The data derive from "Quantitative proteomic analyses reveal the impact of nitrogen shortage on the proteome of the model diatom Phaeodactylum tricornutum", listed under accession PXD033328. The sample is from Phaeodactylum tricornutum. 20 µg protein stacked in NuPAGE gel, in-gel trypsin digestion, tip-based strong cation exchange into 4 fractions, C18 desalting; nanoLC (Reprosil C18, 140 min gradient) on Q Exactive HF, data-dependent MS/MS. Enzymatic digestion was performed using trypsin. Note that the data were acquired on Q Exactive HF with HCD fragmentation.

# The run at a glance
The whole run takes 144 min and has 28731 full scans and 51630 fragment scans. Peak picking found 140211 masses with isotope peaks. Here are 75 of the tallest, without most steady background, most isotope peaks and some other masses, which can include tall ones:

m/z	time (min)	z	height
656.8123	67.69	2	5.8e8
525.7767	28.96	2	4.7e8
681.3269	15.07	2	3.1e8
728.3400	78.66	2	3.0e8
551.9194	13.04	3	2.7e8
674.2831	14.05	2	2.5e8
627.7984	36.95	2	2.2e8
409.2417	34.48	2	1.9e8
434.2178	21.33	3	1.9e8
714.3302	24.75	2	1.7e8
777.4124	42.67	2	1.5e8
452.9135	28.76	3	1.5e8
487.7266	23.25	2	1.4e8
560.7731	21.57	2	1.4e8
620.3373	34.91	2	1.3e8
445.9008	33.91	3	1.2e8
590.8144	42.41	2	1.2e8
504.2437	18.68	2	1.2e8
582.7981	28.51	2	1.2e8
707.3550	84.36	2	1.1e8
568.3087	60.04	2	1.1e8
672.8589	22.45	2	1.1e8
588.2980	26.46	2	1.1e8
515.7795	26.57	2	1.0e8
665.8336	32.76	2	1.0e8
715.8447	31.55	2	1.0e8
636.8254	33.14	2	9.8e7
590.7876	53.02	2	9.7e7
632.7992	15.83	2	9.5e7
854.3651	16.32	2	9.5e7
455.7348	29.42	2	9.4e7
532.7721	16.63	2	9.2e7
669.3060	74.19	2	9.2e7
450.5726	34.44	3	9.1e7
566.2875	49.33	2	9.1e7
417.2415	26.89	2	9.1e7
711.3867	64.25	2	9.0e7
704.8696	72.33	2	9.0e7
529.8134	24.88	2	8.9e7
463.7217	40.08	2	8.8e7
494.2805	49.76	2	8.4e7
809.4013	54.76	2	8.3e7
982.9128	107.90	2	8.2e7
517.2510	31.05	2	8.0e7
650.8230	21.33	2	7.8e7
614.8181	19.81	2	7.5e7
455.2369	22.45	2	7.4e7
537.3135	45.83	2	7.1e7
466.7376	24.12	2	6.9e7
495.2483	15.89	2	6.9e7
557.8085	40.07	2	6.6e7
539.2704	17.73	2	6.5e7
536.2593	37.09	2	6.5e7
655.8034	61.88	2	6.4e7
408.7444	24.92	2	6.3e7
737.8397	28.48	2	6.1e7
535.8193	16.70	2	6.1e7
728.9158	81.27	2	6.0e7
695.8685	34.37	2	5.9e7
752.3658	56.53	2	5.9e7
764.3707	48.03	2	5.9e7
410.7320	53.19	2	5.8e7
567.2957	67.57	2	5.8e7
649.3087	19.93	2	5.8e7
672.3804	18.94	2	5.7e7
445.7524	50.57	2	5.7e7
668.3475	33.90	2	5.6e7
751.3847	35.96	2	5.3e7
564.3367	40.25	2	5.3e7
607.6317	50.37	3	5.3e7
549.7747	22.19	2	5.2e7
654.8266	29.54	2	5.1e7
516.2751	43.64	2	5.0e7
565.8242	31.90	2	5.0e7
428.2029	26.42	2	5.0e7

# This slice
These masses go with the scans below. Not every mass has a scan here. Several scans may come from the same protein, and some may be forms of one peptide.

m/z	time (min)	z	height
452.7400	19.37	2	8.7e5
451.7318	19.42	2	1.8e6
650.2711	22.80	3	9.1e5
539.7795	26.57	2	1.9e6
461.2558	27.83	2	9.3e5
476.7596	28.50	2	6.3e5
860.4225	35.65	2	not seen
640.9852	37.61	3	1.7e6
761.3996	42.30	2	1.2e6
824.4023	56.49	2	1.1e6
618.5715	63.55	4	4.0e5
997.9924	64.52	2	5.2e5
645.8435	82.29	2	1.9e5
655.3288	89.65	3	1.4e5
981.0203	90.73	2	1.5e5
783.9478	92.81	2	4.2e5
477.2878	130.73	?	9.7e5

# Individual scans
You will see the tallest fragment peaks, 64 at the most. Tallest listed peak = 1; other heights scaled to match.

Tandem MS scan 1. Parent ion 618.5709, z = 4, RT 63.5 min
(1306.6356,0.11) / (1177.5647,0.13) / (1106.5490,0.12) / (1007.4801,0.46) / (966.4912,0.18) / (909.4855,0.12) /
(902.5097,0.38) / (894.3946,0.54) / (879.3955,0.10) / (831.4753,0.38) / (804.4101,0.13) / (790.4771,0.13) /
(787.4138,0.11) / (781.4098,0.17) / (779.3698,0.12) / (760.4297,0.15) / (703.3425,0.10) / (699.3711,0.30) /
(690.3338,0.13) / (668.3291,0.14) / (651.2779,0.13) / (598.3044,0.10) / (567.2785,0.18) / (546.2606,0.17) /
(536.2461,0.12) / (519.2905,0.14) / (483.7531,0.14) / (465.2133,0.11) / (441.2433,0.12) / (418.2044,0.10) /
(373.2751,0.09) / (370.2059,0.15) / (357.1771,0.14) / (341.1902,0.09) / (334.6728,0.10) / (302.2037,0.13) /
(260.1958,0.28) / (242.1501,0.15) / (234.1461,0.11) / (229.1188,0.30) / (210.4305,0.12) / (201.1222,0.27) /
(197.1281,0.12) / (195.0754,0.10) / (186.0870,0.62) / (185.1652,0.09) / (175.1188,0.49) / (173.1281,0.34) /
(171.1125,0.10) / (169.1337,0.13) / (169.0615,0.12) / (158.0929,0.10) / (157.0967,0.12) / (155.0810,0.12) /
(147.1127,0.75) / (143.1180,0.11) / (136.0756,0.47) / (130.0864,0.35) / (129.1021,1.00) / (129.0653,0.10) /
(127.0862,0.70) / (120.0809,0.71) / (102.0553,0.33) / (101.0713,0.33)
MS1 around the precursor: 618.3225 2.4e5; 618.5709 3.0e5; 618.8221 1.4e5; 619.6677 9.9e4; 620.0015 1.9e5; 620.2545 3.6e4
Interpretation: VPSRPETLQGVEAVIDKDAC[+57.0215]ASK selected as M+1
Assignment confidence: very high, 98%
Source protein: Carbamate kinase (PHATRDRAFT_24238, B7GEM7)
Marked peaks: 101.0713 -> immonium Q, 102.0553 -> immonium E, 129.1021 -> y1-H2O, 130.0864 -> y1-NH3, 147.1127 -> y1, 169.1337 -> a2, 197.1281 -> b2, 234.1461 -> y2, 341.1902 -> internal PSR, 357.1771 -> internal GVEA, 465.2133 -> y4, 536.2461 -> y5, 651.2779 -> y6, 703.3425 -> y13++, 779.3698 -> y7, 894.3946 -> y8, 1007.4801 -> y9, 1106.5490 -> y10, 1177.5647 -> y11, 1306.6356 -> y12

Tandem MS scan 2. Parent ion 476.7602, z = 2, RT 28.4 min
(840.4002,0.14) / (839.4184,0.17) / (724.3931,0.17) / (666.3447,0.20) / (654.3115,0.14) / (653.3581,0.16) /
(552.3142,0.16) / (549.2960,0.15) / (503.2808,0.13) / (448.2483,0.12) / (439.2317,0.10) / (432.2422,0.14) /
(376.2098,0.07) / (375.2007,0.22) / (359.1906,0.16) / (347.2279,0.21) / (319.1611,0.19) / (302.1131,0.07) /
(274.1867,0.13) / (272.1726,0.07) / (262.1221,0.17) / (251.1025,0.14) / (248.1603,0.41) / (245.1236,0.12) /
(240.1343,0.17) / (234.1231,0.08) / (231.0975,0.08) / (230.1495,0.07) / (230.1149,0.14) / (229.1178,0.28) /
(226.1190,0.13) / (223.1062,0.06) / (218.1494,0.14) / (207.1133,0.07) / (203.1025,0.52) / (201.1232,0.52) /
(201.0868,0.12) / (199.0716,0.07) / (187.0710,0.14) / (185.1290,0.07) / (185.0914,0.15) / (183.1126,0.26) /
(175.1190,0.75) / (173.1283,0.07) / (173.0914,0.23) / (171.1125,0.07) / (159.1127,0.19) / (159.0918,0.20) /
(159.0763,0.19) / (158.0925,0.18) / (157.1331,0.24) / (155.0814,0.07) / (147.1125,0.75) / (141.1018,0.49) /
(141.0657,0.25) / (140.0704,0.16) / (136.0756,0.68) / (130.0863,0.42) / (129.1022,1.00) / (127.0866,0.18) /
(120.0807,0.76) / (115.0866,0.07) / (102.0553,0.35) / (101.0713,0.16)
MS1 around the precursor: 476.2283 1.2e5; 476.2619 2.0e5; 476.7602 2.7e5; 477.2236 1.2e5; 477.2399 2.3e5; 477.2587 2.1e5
Interpretation: LDATITYR
Assignment confidence: very high, 99%
Source protein: Calcineurin-like phosphoesterase domain-containing protein (PTTT1_LOCUS44649, A0A8J9SUS6)
Marked peaks: 136.0756 -> immonium Y, 158.0925 -> y1-NH3, 175.1190 -> y1, 201.1232 -> a2, 229.1178 -> b2, 439.2317 -> y3, 552.3142 -> y4, 653.3581 -> y5, 724.3931 -> y6, 839.4184 -> y7

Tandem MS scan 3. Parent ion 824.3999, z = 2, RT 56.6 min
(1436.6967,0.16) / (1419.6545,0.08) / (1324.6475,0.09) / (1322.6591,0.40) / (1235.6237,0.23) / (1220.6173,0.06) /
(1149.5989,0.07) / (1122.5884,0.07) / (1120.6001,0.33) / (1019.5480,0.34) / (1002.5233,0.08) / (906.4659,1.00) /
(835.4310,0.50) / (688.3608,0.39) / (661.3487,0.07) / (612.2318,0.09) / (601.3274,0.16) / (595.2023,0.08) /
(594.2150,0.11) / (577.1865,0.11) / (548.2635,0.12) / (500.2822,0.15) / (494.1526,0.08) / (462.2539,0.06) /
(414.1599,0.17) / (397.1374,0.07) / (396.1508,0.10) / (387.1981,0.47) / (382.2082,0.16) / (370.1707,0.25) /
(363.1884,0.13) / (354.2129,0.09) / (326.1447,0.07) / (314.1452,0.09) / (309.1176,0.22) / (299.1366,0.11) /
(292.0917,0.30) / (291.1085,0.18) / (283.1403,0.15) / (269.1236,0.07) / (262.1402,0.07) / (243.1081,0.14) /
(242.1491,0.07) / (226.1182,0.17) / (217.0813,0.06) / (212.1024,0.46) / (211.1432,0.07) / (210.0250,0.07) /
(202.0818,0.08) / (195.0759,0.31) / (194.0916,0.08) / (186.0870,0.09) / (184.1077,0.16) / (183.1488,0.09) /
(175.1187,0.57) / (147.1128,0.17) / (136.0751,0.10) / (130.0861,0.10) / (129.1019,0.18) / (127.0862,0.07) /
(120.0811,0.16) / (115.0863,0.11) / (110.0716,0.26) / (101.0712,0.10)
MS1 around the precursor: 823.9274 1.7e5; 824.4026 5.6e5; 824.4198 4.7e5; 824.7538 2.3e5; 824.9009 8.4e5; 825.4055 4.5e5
Interpretation: NPNSDTIAFSTLPDR
Assignment confidence: very high, 99%
Source protein: Uncharacterized protein (PTTT1_LOCUS55612, A0A8J9THA9)
Marked peaks: 120.0811 -> immonium F, 175.1187 -> y1, 183.1488 -> internal LP-CO, 184.1077 -> a2, 194.0916 -> b2-H2O, 195.0759 -> b2-NH3, 202.0818 -> internal NS, 211.1432 -> internal LP, 212.1024 -> b2, 217.0813 -> internal DT, 299.1366 -> internal PNS, 309.1176 -> b3-NH3, 326.1447 -> b3, 370.1707 -> y3-NH3, 387.1981 -> y3, 396.1508 -> b4-NH3, 414.1599 -> internal PNSD, 500.2822 -> y4, 601.3274 -> y5, 688.3608 -> y6, 835.4310 -> y7, 906.4659 -> y8, 1002.5233 -> y9-NH3, 1019.5480 -> y9, 1120.6001 -> y10, 1235.6237 -> y11, 1322.6591 -> y12, 1436.6967 -> y13

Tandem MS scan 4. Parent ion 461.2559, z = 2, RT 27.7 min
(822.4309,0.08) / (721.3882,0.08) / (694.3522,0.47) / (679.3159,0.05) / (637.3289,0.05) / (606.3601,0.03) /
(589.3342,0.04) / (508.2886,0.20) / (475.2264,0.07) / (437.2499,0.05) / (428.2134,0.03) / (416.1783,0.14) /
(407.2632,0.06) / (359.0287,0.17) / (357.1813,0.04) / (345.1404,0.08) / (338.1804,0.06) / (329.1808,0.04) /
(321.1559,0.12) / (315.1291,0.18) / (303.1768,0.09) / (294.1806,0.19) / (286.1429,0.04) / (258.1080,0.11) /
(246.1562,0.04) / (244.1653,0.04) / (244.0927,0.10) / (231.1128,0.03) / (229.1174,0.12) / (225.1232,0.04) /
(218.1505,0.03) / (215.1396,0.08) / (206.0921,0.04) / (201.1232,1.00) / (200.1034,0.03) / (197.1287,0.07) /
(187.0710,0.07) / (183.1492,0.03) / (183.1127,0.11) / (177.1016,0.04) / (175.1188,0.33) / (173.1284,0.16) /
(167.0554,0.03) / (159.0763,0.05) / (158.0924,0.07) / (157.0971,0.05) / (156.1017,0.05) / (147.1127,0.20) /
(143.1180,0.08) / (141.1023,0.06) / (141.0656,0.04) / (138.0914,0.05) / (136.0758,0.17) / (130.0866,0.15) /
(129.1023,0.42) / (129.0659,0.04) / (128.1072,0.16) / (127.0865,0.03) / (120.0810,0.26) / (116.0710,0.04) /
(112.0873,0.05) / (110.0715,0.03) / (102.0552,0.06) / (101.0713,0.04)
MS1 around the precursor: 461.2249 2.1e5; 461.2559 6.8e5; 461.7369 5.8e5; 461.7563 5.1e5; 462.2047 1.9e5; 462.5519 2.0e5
Interpretation: VTDQAIFK
Assignment confidence: very high, 99%
Source protein: NADH-ubiquinone oxidoreductase chain 6 (nad6, F1DGM1)
Marked peaks: 101.0713 -> immonium Q, 120.0810 -> immonium F, 129.1023 -> y1-H2O, 130.0866 -> y1-NH3, 147.1127 -> y1, 173.1284 -> a2, 183.1127 -> b2-H2O, 201.1232 -> b2, 294.1806 -> y2, 315.1291 -> internal DQA, 345.1404 -> internal TDQ, 407.2632 -> y3, 416.1783 -> internal TDQA, 428.2134 -> internal DQAI, 589.3342 -> y5-NH3, 606.3601 -> y5, 721.3882 -> y6, 822.4309 -> y7

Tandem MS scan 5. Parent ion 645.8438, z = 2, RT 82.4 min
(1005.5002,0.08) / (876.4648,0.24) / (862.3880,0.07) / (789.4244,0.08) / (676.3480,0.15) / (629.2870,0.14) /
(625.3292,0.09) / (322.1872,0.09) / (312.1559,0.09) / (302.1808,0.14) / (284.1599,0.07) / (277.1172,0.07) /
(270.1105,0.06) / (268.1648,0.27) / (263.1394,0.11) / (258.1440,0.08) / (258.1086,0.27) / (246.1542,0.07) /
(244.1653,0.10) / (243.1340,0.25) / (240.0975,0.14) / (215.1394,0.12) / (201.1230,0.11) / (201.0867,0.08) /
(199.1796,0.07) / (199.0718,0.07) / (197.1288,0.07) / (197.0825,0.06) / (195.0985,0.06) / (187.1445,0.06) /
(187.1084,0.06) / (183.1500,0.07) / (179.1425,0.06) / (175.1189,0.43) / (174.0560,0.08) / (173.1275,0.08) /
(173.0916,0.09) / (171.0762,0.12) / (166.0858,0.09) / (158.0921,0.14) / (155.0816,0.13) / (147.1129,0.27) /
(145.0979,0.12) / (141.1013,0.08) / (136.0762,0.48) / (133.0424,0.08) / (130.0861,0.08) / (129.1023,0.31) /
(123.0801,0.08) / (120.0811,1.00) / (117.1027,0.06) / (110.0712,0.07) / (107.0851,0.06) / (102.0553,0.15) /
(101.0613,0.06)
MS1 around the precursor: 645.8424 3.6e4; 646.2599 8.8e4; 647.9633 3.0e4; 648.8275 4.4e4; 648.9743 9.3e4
Interpretation: ATLESIAESLEK
Assignment confidence: very high, 98%
Source protein: OBG-type G domain-containing protein (PHATRDRAFT_38559, B7G676)
Marked peaks: 102.0553 -> immonium E, 129.1023 -> y1-H2O, 130.0861 -> y1-NH3, 145.0979 -> a2, 147.1129 -> y1, 155.0816 -> b2-H2O, 173.0916 -> b2, 258.1440 -> y2-H2O, 268.1648 -> b3-H2O, 676.3480 -> y6, 789.4244 -> y7, 876.4648 -> y8, 1005.5002 -> y9

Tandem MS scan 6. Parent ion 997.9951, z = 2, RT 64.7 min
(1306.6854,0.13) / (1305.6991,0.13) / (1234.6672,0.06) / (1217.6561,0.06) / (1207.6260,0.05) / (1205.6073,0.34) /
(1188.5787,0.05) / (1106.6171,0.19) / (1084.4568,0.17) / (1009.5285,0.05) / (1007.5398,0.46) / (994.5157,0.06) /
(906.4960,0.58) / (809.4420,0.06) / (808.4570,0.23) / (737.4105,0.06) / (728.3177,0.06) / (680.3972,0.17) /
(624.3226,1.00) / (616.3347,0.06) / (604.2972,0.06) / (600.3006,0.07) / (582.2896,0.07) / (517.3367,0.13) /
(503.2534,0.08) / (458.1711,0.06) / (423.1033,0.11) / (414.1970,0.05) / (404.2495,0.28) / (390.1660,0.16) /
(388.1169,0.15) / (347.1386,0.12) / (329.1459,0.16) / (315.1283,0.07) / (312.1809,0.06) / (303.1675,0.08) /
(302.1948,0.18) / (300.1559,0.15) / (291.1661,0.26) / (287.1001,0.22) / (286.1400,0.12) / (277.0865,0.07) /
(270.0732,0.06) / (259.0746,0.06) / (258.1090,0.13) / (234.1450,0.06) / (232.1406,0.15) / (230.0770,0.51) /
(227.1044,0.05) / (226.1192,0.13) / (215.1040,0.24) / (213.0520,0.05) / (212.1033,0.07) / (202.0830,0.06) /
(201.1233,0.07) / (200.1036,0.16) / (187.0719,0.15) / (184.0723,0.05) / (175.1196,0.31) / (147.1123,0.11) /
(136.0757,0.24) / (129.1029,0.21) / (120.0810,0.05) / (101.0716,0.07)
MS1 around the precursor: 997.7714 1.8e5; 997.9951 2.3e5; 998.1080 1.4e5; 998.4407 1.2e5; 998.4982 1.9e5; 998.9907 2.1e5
Interpretation: VDAQEM[+15.9949]AQVTPEYLLGSK
Assignment confidence: very high, 99%
Source protein: Carbamate kinase (PHATRDRAFT_24238, B7GEM7)
Marked peaks: 101.0716 -> immonium Q, 129.1029 -> y1-H2O, 136.0757 -> immonium Y, 147.1123 -> y1, 215.1040 -> b2, 234.1450 -> y2, 286.1400 -> b3, 291.1661 -> y3, 315.1283 -> internal DAQ, 329.1459 -> internal AQE, 347.1386 -> internal M[+15.9949]AQ, 390.1660 -> internal PEY, 404.2495 -> y4, 414.1970 -> b4, 503.2534 -> internal PEYL, 517.3367 -> y5, 616.3347 -> internal PEYLL, 680.3972 -> y6, 809.4420 -> y7, 906.4960 -> y8, 1007.5398 -> y9, 1106.6171 -> y10, 1217.6561 -> y11-NH3, 1234.6672 -> y11, 1305.6991 -> y12

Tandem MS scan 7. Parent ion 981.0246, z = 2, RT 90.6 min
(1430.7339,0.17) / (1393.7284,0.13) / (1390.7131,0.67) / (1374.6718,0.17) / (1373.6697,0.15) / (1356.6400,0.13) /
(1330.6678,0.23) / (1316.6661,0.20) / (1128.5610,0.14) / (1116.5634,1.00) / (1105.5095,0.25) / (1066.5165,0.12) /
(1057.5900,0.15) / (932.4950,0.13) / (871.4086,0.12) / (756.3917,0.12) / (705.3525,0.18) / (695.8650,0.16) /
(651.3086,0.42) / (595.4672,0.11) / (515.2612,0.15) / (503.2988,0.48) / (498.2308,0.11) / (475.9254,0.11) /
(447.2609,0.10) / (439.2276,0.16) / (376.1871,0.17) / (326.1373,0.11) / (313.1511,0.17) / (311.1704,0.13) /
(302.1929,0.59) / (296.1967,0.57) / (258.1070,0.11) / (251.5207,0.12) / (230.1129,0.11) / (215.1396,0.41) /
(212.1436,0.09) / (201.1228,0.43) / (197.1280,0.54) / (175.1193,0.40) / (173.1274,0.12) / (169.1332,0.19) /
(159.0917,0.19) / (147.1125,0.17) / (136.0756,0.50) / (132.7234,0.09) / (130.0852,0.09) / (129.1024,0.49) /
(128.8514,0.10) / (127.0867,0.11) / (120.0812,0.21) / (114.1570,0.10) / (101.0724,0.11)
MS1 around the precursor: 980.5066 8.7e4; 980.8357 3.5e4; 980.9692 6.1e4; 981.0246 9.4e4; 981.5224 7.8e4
Interpretation: LSTTQLSLPSGAVSDWGIK selected as M+1
Assignment confidence: high, 90%
Source protein: Uncharacterized protein (PTTT1_LOCUS55612, A0A8J9THA9)
Marked peaks: 129.1024 -> y1-H2O, 130.0852 -> y1-NH3, 147.1125 -> y1, 159.0917 -> immonium W, 173.1274 -> a2, 201.1228 -> b2, 313.1511 -> internal PSGA, 503.2988 -> y4, 705.3525 -> y6, 932.4950 -> y9, 1116.5634 -> y11, 1316.6661 -> y13

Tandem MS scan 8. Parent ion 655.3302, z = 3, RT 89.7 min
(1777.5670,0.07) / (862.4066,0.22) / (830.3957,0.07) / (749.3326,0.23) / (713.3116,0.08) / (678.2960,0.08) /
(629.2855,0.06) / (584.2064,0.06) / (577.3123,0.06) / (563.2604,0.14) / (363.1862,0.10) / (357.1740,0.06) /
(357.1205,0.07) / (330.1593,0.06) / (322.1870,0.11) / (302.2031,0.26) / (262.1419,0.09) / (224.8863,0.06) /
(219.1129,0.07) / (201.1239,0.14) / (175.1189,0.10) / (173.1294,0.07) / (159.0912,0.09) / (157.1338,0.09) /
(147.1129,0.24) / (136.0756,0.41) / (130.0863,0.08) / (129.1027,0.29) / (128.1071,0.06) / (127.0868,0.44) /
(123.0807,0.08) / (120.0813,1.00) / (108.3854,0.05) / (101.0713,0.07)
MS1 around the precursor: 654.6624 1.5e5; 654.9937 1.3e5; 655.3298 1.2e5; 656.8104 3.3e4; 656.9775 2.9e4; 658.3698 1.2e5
Interpretation: no confident match

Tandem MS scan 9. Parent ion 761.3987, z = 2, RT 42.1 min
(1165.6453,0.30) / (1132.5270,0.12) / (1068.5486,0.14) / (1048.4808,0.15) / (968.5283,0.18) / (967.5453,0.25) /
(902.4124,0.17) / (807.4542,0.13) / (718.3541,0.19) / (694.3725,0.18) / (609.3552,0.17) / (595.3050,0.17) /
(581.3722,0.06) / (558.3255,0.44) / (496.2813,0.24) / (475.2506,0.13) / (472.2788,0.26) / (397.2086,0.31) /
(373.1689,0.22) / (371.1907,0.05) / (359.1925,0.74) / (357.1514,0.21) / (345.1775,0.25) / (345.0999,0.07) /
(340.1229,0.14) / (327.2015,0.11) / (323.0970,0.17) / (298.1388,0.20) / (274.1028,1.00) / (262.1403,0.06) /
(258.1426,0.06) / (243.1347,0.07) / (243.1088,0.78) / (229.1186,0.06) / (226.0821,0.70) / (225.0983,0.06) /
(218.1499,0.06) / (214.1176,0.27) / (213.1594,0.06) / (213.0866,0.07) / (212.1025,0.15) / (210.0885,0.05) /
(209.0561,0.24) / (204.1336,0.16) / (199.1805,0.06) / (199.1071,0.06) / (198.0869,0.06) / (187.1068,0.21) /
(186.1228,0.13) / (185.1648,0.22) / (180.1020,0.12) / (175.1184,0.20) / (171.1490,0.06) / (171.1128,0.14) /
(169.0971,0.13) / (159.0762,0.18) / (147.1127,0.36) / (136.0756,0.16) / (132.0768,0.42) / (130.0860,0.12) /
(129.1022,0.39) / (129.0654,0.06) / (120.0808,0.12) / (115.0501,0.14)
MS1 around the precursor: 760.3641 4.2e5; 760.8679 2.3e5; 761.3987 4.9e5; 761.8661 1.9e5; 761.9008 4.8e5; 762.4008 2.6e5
Interpretation: NQNPTPAEVVLPDK
Assignment confidence: very high, 99%
Source protein: Uncharacterized protein (PTTT1_LOCUS55612, A0A8J9THA9)
Marked peaks: 129.1022 -> y1-H2O, 130.0860 -> y1-NH3, 147.1127 -> y1, 225.0983 -> b2-H2O, 226.0821 -> b2-NH3, 243.1088 -> b2, 262.1403 -> y2, 298.1388 -> internal PAE, 340.1229 -> b3-NH3, 357.1514 -> b3, 359.1925 -> y3, 397.2086 -> internal PAEV, 472.2788 -> y4, 595.3050 -> internal PTPAEV, 967.5453 -> y9, 1165.6453 -> y11

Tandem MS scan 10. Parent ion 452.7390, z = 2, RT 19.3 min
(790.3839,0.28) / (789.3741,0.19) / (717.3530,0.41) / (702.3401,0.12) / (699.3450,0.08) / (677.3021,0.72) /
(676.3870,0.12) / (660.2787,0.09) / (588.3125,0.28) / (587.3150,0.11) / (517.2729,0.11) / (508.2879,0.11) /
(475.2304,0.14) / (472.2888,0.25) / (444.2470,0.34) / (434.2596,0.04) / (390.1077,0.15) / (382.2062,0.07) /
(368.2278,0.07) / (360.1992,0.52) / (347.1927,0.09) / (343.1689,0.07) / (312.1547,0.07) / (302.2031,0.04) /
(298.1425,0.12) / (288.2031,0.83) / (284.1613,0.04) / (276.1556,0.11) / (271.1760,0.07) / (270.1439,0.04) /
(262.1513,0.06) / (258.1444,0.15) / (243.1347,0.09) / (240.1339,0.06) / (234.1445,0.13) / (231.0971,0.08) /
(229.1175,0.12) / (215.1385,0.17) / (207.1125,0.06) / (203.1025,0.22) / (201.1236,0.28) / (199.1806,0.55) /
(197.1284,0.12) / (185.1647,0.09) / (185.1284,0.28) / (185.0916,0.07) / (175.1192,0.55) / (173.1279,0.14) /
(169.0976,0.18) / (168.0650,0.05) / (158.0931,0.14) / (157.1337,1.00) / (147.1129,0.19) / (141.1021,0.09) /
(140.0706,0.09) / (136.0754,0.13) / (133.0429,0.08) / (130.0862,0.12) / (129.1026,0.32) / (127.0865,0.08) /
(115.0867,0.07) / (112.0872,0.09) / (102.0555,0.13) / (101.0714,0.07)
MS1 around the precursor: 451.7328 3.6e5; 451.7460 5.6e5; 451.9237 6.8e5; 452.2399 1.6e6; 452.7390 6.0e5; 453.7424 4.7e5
Interpretation: LSDDSPLR selected as M+2
Assignment confidence: high, 90%
Other contenders: IIC[+57.0215]NDLR selected as M+1, very low, 5%
More than one peptide fits the precursor and some of the fragments.
Source protein: Uncharacterized protein (PTTT1_LOCUS55612, A0A8J9THA9)
Marked peaks (first sequence): 112.0872 -> immonium R-NH3, 158.0931 -> y1-NH3, 173.1279 -> a2, 175.1192 -> y1, 201.1236 -> b2, 271.1760 -> y2-NH3, 288.2031 -> y2, 298.1425 -> b3-H2O, 368.2278 -> y3-NH3, 472.2888 -> y4, 587.3150 -> y5, 702.3401 -> y6, 789.3741 -> y7, 790.3839 -> y7 M+1

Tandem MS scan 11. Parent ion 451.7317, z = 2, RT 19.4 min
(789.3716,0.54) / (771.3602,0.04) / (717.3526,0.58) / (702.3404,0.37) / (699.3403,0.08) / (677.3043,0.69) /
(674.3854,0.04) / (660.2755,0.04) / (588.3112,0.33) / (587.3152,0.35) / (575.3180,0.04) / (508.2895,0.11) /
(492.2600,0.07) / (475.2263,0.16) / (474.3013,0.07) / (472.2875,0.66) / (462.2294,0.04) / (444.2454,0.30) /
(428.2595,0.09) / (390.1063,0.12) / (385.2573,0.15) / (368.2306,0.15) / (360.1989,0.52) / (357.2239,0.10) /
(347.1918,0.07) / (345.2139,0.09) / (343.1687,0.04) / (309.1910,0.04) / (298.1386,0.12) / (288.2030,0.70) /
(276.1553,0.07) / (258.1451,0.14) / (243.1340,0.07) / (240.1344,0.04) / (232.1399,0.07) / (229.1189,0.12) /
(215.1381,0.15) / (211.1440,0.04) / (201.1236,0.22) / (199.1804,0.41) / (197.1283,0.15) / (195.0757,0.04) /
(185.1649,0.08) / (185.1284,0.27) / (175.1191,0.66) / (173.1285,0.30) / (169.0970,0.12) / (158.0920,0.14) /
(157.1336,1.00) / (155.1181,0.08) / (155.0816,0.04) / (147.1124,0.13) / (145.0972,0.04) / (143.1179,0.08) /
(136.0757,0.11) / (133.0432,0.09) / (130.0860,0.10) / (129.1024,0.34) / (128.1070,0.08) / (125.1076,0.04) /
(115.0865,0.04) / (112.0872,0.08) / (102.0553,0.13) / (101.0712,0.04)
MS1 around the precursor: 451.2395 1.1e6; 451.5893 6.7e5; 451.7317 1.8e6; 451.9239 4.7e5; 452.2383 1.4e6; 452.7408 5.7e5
Interpretation: LSDDSPLR
Assignment confidence: very high, 99%
Source protein: Uncharacterized protein (PTTT1_LOCUS55612, A0A8J9THA9)
Marked peaks: 112.0872 -> immonium R-NH3, 158.0920 -> y1-NH3, 173.1285 -> a2, 175.1191 -> y1, 201.1236 -> b2, 288.2030 -> y2, 298.1386 -> b3-H2O, 368.2306 -> y3-NH3, 385.2573 -> y3, 472.2875 -> y4, 587.3152 -> y5, 702.3404 -> y6, 771.3602 -> y7-H2O, 789.3716 -> y7

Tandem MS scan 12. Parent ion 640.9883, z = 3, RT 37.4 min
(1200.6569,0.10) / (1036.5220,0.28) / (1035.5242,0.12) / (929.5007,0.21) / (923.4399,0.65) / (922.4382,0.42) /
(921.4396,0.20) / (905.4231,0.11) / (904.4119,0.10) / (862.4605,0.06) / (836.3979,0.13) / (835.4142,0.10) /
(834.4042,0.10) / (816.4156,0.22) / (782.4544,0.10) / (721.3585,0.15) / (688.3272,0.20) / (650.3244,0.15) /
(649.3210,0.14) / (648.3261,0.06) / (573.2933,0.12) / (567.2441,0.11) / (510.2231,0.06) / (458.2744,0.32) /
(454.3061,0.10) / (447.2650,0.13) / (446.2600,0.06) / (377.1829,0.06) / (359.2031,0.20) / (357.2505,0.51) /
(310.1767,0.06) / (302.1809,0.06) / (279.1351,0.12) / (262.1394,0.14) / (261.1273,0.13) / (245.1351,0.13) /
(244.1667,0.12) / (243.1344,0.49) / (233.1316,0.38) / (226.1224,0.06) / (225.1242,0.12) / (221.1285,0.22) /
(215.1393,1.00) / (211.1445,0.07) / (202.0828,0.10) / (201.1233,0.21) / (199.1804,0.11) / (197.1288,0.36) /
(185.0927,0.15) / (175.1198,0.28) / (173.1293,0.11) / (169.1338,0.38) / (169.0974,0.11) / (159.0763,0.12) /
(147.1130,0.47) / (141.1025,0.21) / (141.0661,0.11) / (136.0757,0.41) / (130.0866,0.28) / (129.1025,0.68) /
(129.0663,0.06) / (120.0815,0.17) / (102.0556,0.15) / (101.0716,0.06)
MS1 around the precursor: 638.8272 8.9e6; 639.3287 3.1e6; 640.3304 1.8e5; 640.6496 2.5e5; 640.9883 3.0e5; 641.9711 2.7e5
Interpretation: M[+15.9949]LSNEEGTIIKDDVPSR selected as M+1
Assignment confidence: very high, 98%
Source protein: Carbamate kinase (PHATRDRAFT_24238, B7GEM7)
Marked peaks: 102.0556 -> immonium E, 175.1198 -> y1, 197.1288 -> b2-CH4SO, 221.1285 -> y4-NH3++, 233.1316 -> a2, 261.1273 -> b2, 359.2031 -> y3, 458.2744 -> y4, 573.2933 -> y5, 688.3272 -> y6, 721.3585 -> y13-NH3++, 816.4156 -> y7, 929.5007 -> y8, 1200.6569 -> y11

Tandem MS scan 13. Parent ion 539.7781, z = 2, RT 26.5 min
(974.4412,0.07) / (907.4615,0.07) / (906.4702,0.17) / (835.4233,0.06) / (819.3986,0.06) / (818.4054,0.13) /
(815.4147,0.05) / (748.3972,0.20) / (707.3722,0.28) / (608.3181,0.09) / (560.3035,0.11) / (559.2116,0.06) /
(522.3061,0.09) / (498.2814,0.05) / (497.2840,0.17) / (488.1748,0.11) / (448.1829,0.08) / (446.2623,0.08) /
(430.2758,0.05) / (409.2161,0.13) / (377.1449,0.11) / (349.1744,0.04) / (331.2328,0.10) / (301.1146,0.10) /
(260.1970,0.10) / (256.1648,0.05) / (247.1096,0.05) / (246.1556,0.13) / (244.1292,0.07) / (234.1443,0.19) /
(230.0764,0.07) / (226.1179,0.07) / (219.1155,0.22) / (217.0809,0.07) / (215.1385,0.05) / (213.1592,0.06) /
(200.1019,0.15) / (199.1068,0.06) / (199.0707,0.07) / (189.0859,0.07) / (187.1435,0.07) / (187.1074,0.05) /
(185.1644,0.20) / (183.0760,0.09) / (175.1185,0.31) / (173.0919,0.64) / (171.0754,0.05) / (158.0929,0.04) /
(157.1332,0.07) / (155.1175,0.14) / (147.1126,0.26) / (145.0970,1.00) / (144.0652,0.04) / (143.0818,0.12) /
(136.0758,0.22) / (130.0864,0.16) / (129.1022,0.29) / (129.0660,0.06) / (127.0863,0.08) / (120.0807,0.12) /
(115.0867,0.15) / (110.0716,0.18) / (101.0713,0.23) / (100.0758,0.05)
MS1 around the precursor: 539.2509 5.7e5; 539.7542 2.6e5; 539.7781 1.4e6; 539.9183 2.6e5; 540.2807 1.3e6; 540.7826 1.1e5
Interpretation: TAAQFNDALK
Assignment confidence: very high, 99%
Source protein: Uncharacterized protein (PTTT1_LOCUS55612, A0A8J9THA9)
Marked peaks: 101.0713 -> immonium Q, 115.0867 -> internal AA-CO, 120.0807 -> immonium F, 129.1022 -> y1-H2O, 130.0864 -> y1-NH3, 143.0818 -> internal AA, 145.0970 -> a2, 147.1126 -> y1, 173.0919 -> b2, 200.1019 -> internal AQ, 226.1179 -> b3-H2O, 230.0764 -> internal ND, 244.1292 -> b3, 260.1970 -> y2, 301.1146 -> internal NDA, 331.2328 -> y3, 377.1449 -> internal FND, 409.2161 -> y7-H2O++, 446.2623 -> y4, 448.1829 -> internal FNDA, 560.3035 -> y5, 707.3722 -> y6, 818.4054 -> y7-NH3, 835.4233 -> y7, 906.4702 -> y8

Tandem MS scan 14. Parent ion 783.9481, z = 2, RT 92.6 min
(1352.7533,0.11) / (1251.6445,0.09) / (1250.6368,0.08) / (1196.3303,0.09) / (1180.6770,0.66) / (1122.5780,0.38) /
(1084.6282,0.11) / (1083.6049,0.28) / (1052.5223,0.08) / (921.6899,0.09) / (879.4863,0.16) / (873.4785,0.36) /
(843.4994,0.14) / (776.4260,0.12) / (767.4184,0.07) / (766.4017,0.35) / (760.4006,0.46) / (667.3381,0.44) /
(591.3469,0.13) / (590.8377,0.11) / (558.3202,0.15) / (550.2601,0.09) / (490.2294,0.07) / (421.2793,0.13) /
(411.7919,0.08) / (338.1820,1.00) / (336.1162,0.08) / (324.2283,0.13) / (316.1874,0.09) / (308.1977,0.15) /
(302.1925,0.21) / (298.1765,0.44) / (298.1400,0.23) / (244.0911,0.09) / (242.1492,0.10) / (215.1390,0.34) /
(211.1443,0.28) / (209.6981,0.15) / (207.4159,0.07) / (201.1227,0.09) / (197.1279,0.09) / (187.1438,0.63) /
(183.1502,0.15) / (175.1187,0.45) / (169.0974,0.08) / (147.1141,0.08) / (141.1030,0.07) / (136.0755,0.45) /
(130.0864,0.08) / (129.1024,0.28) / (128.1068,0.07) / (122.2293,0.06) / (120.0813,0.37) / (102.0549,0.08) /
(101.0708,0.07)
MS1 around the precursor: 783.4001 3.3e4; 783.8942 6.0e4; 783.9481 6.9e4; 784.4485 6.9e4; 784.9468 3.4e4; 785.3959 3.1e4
Interpretation: TLTAPPILPLPDYR
Assignment confidence: very high, 99%
Source protein: Uncharacterized protein (PTTT1_LOCUS55612, A0A8J9THA9)
Marked peaks: 136.0755 -> immonium Y, 141.1030 -> internal AP-CO, 169.0974 -> internal AP, 175.1187 -> y1, 183.1502 -> internal PI-CO, 187.1438 -> a2, 197.1279 -> b2-H2O, 211.1443 -> internal PI, 215.1390 -> b2, 298.1765 -> b3-H2O, 308.1977 -> internal PPI, 316.1874 -> b3, 324.2283 -> internal PIL, 338.1820 -> y2, 421.2793 -> internal PPIL, 550.2601 -> y4, 590.8377 -> y10++, 760.4006 -> y6, 873.4785 -> y7, 1083.6049 -> y9, 1180.6770 -> y10, 1352.7533 -> y12

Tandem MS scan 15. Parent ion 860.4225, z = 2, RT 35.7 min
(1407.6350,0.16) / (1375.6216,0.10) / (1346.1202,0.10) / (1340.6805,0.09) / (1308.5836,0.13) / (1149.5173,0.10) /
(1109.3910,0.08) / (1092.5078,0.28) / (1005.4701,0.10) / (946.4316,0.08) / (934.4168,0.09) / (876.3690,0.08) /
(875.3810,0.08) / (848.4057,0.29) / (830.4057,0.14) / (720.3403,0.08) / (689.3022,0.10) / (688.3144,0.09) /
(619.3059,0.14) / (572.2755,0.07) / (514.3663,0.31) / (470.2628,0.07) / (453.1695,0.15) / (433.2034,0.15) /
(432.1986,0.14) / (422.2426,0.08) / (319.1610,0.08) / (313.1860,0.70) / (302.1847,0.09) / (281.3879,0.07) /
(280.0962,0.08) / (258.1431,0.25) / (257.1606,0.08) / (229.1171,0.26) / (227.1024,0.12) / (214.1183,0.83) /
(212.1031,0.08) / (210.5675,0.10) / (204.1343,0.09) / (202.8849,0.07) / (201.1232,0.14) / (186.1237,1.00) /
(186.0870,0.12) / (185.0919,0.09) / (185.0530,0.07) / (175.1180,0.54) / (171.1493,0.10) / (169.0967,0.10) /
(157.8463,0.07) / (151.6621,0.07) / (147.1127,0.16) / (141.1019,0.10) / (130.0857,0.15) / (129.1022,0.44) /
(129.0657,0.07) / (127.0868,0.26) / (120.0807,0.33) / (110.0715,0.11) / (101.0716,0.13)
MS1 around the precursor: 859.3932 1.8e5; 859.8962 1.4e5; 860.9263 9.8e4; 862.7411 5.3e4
Interpretation: NVVVSESGDLTSVNGDK
Assignment confidence: very high, 99%
Source protein: Uncharacterized protein (PTTT1_LOCUS55612, A0A8J9THA9)
Marked peaks: 129.1022 -> y1-H2O, 130.0857 -> y1-NH3, 147.1127 -> y1, 186.1237 -> a2, 214.1183 -> b2, 313.1860 -> b3, 319.1610 -> y3, 433.2034 -> y4, 619.3059 -> y6, 720.3403 -> y7, 1005.4701 -> y10, 1092.5078 -> y11, 1308.5836 -> y13, 1407.6350 -> y14

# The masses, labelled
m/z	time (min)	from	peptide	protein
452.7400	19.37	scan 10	LSDDSPLR selected as M+2	Uncharacterized protein (A0A8J9THA9)
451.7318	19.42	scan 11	LSDDSPLR	Uncharacterized protein (A0A8J9THA9)
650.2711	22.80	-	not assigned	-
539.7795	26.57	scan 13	TAAQFNDALK	Uncharacterized protein (A0A8J9THA9)
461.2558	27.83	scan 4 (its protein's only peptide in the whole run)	VTDQAIFK	nad6 (rests on one peptide)
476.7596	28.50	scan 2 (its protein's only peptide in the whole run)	LDATITYR	Calcineurin-like phosphoesterase domain-containing protein (A0A8J9SUS6) (rests on one peptide)
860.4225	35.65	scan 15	NVVVSESGDLTSVNGDK	Uncharacterized protein (A0A8J9THA9)
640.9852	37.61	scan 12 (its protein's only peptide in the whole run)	M[+15.9949]LSNEEGTIIKDDVPSR selected as M+1	Carbamate kinase (B7GEM7) (rests on one peptide)
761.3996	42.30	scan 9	NQNPTPAEVVLPDK	Uncharacterized protein (A0A8J9THA9)
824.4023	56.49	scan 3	NPNSDTIAFSTLPDR	Uncharacterized protein (A0A8J9THA9)
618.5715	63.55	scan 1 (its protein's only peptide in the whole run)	VPSRPETLQGVEAVIDKDAC[+57.0215]ASK selected as M+1	Carbamate kinase (B7GEM7) (rests on one peptide)
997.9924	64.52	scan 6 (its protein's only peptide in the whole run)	VDAQEM[+15.9949]AQVTPEYLLGSK	Carbamate kinase (B7GEM7) (rests on one peptide)
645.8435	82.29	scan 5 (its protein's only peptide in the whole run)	ATLESIAESLEK	OBG-type G domain-containing protein (B7G676) (rests on one peptide)
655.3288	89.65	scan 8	not assigned	-
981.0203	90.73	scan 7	LSTTQLSLPSGAVSDWGIK selected as M+1	Uncharacterized protein (A0A8J9THA9)
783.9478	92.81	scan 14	TLTAPPILPLPDYR	Uncharacterized protein (A0A8J9THA9)
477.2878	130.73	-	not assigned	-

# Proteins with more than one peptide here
- Scans 1, 6 and 12: 3 peptides of Carbamate kinase (PHATRDRAFT_24238, B7GEM7). These scans cover residues 188-210, 236-253 and 295-311 of its 336 residues.
- Scans 3, 7, 9, 10, 11, 13, 14 and 15: 7 peptides of Uncharacterized protein (PTTT1_LOCUS55612, A0A8J9THA9). These scans cover residues 93-100, 157-175, 337-350, 413-422, 436-450, 532-545 and 635-651 of its 660 residues.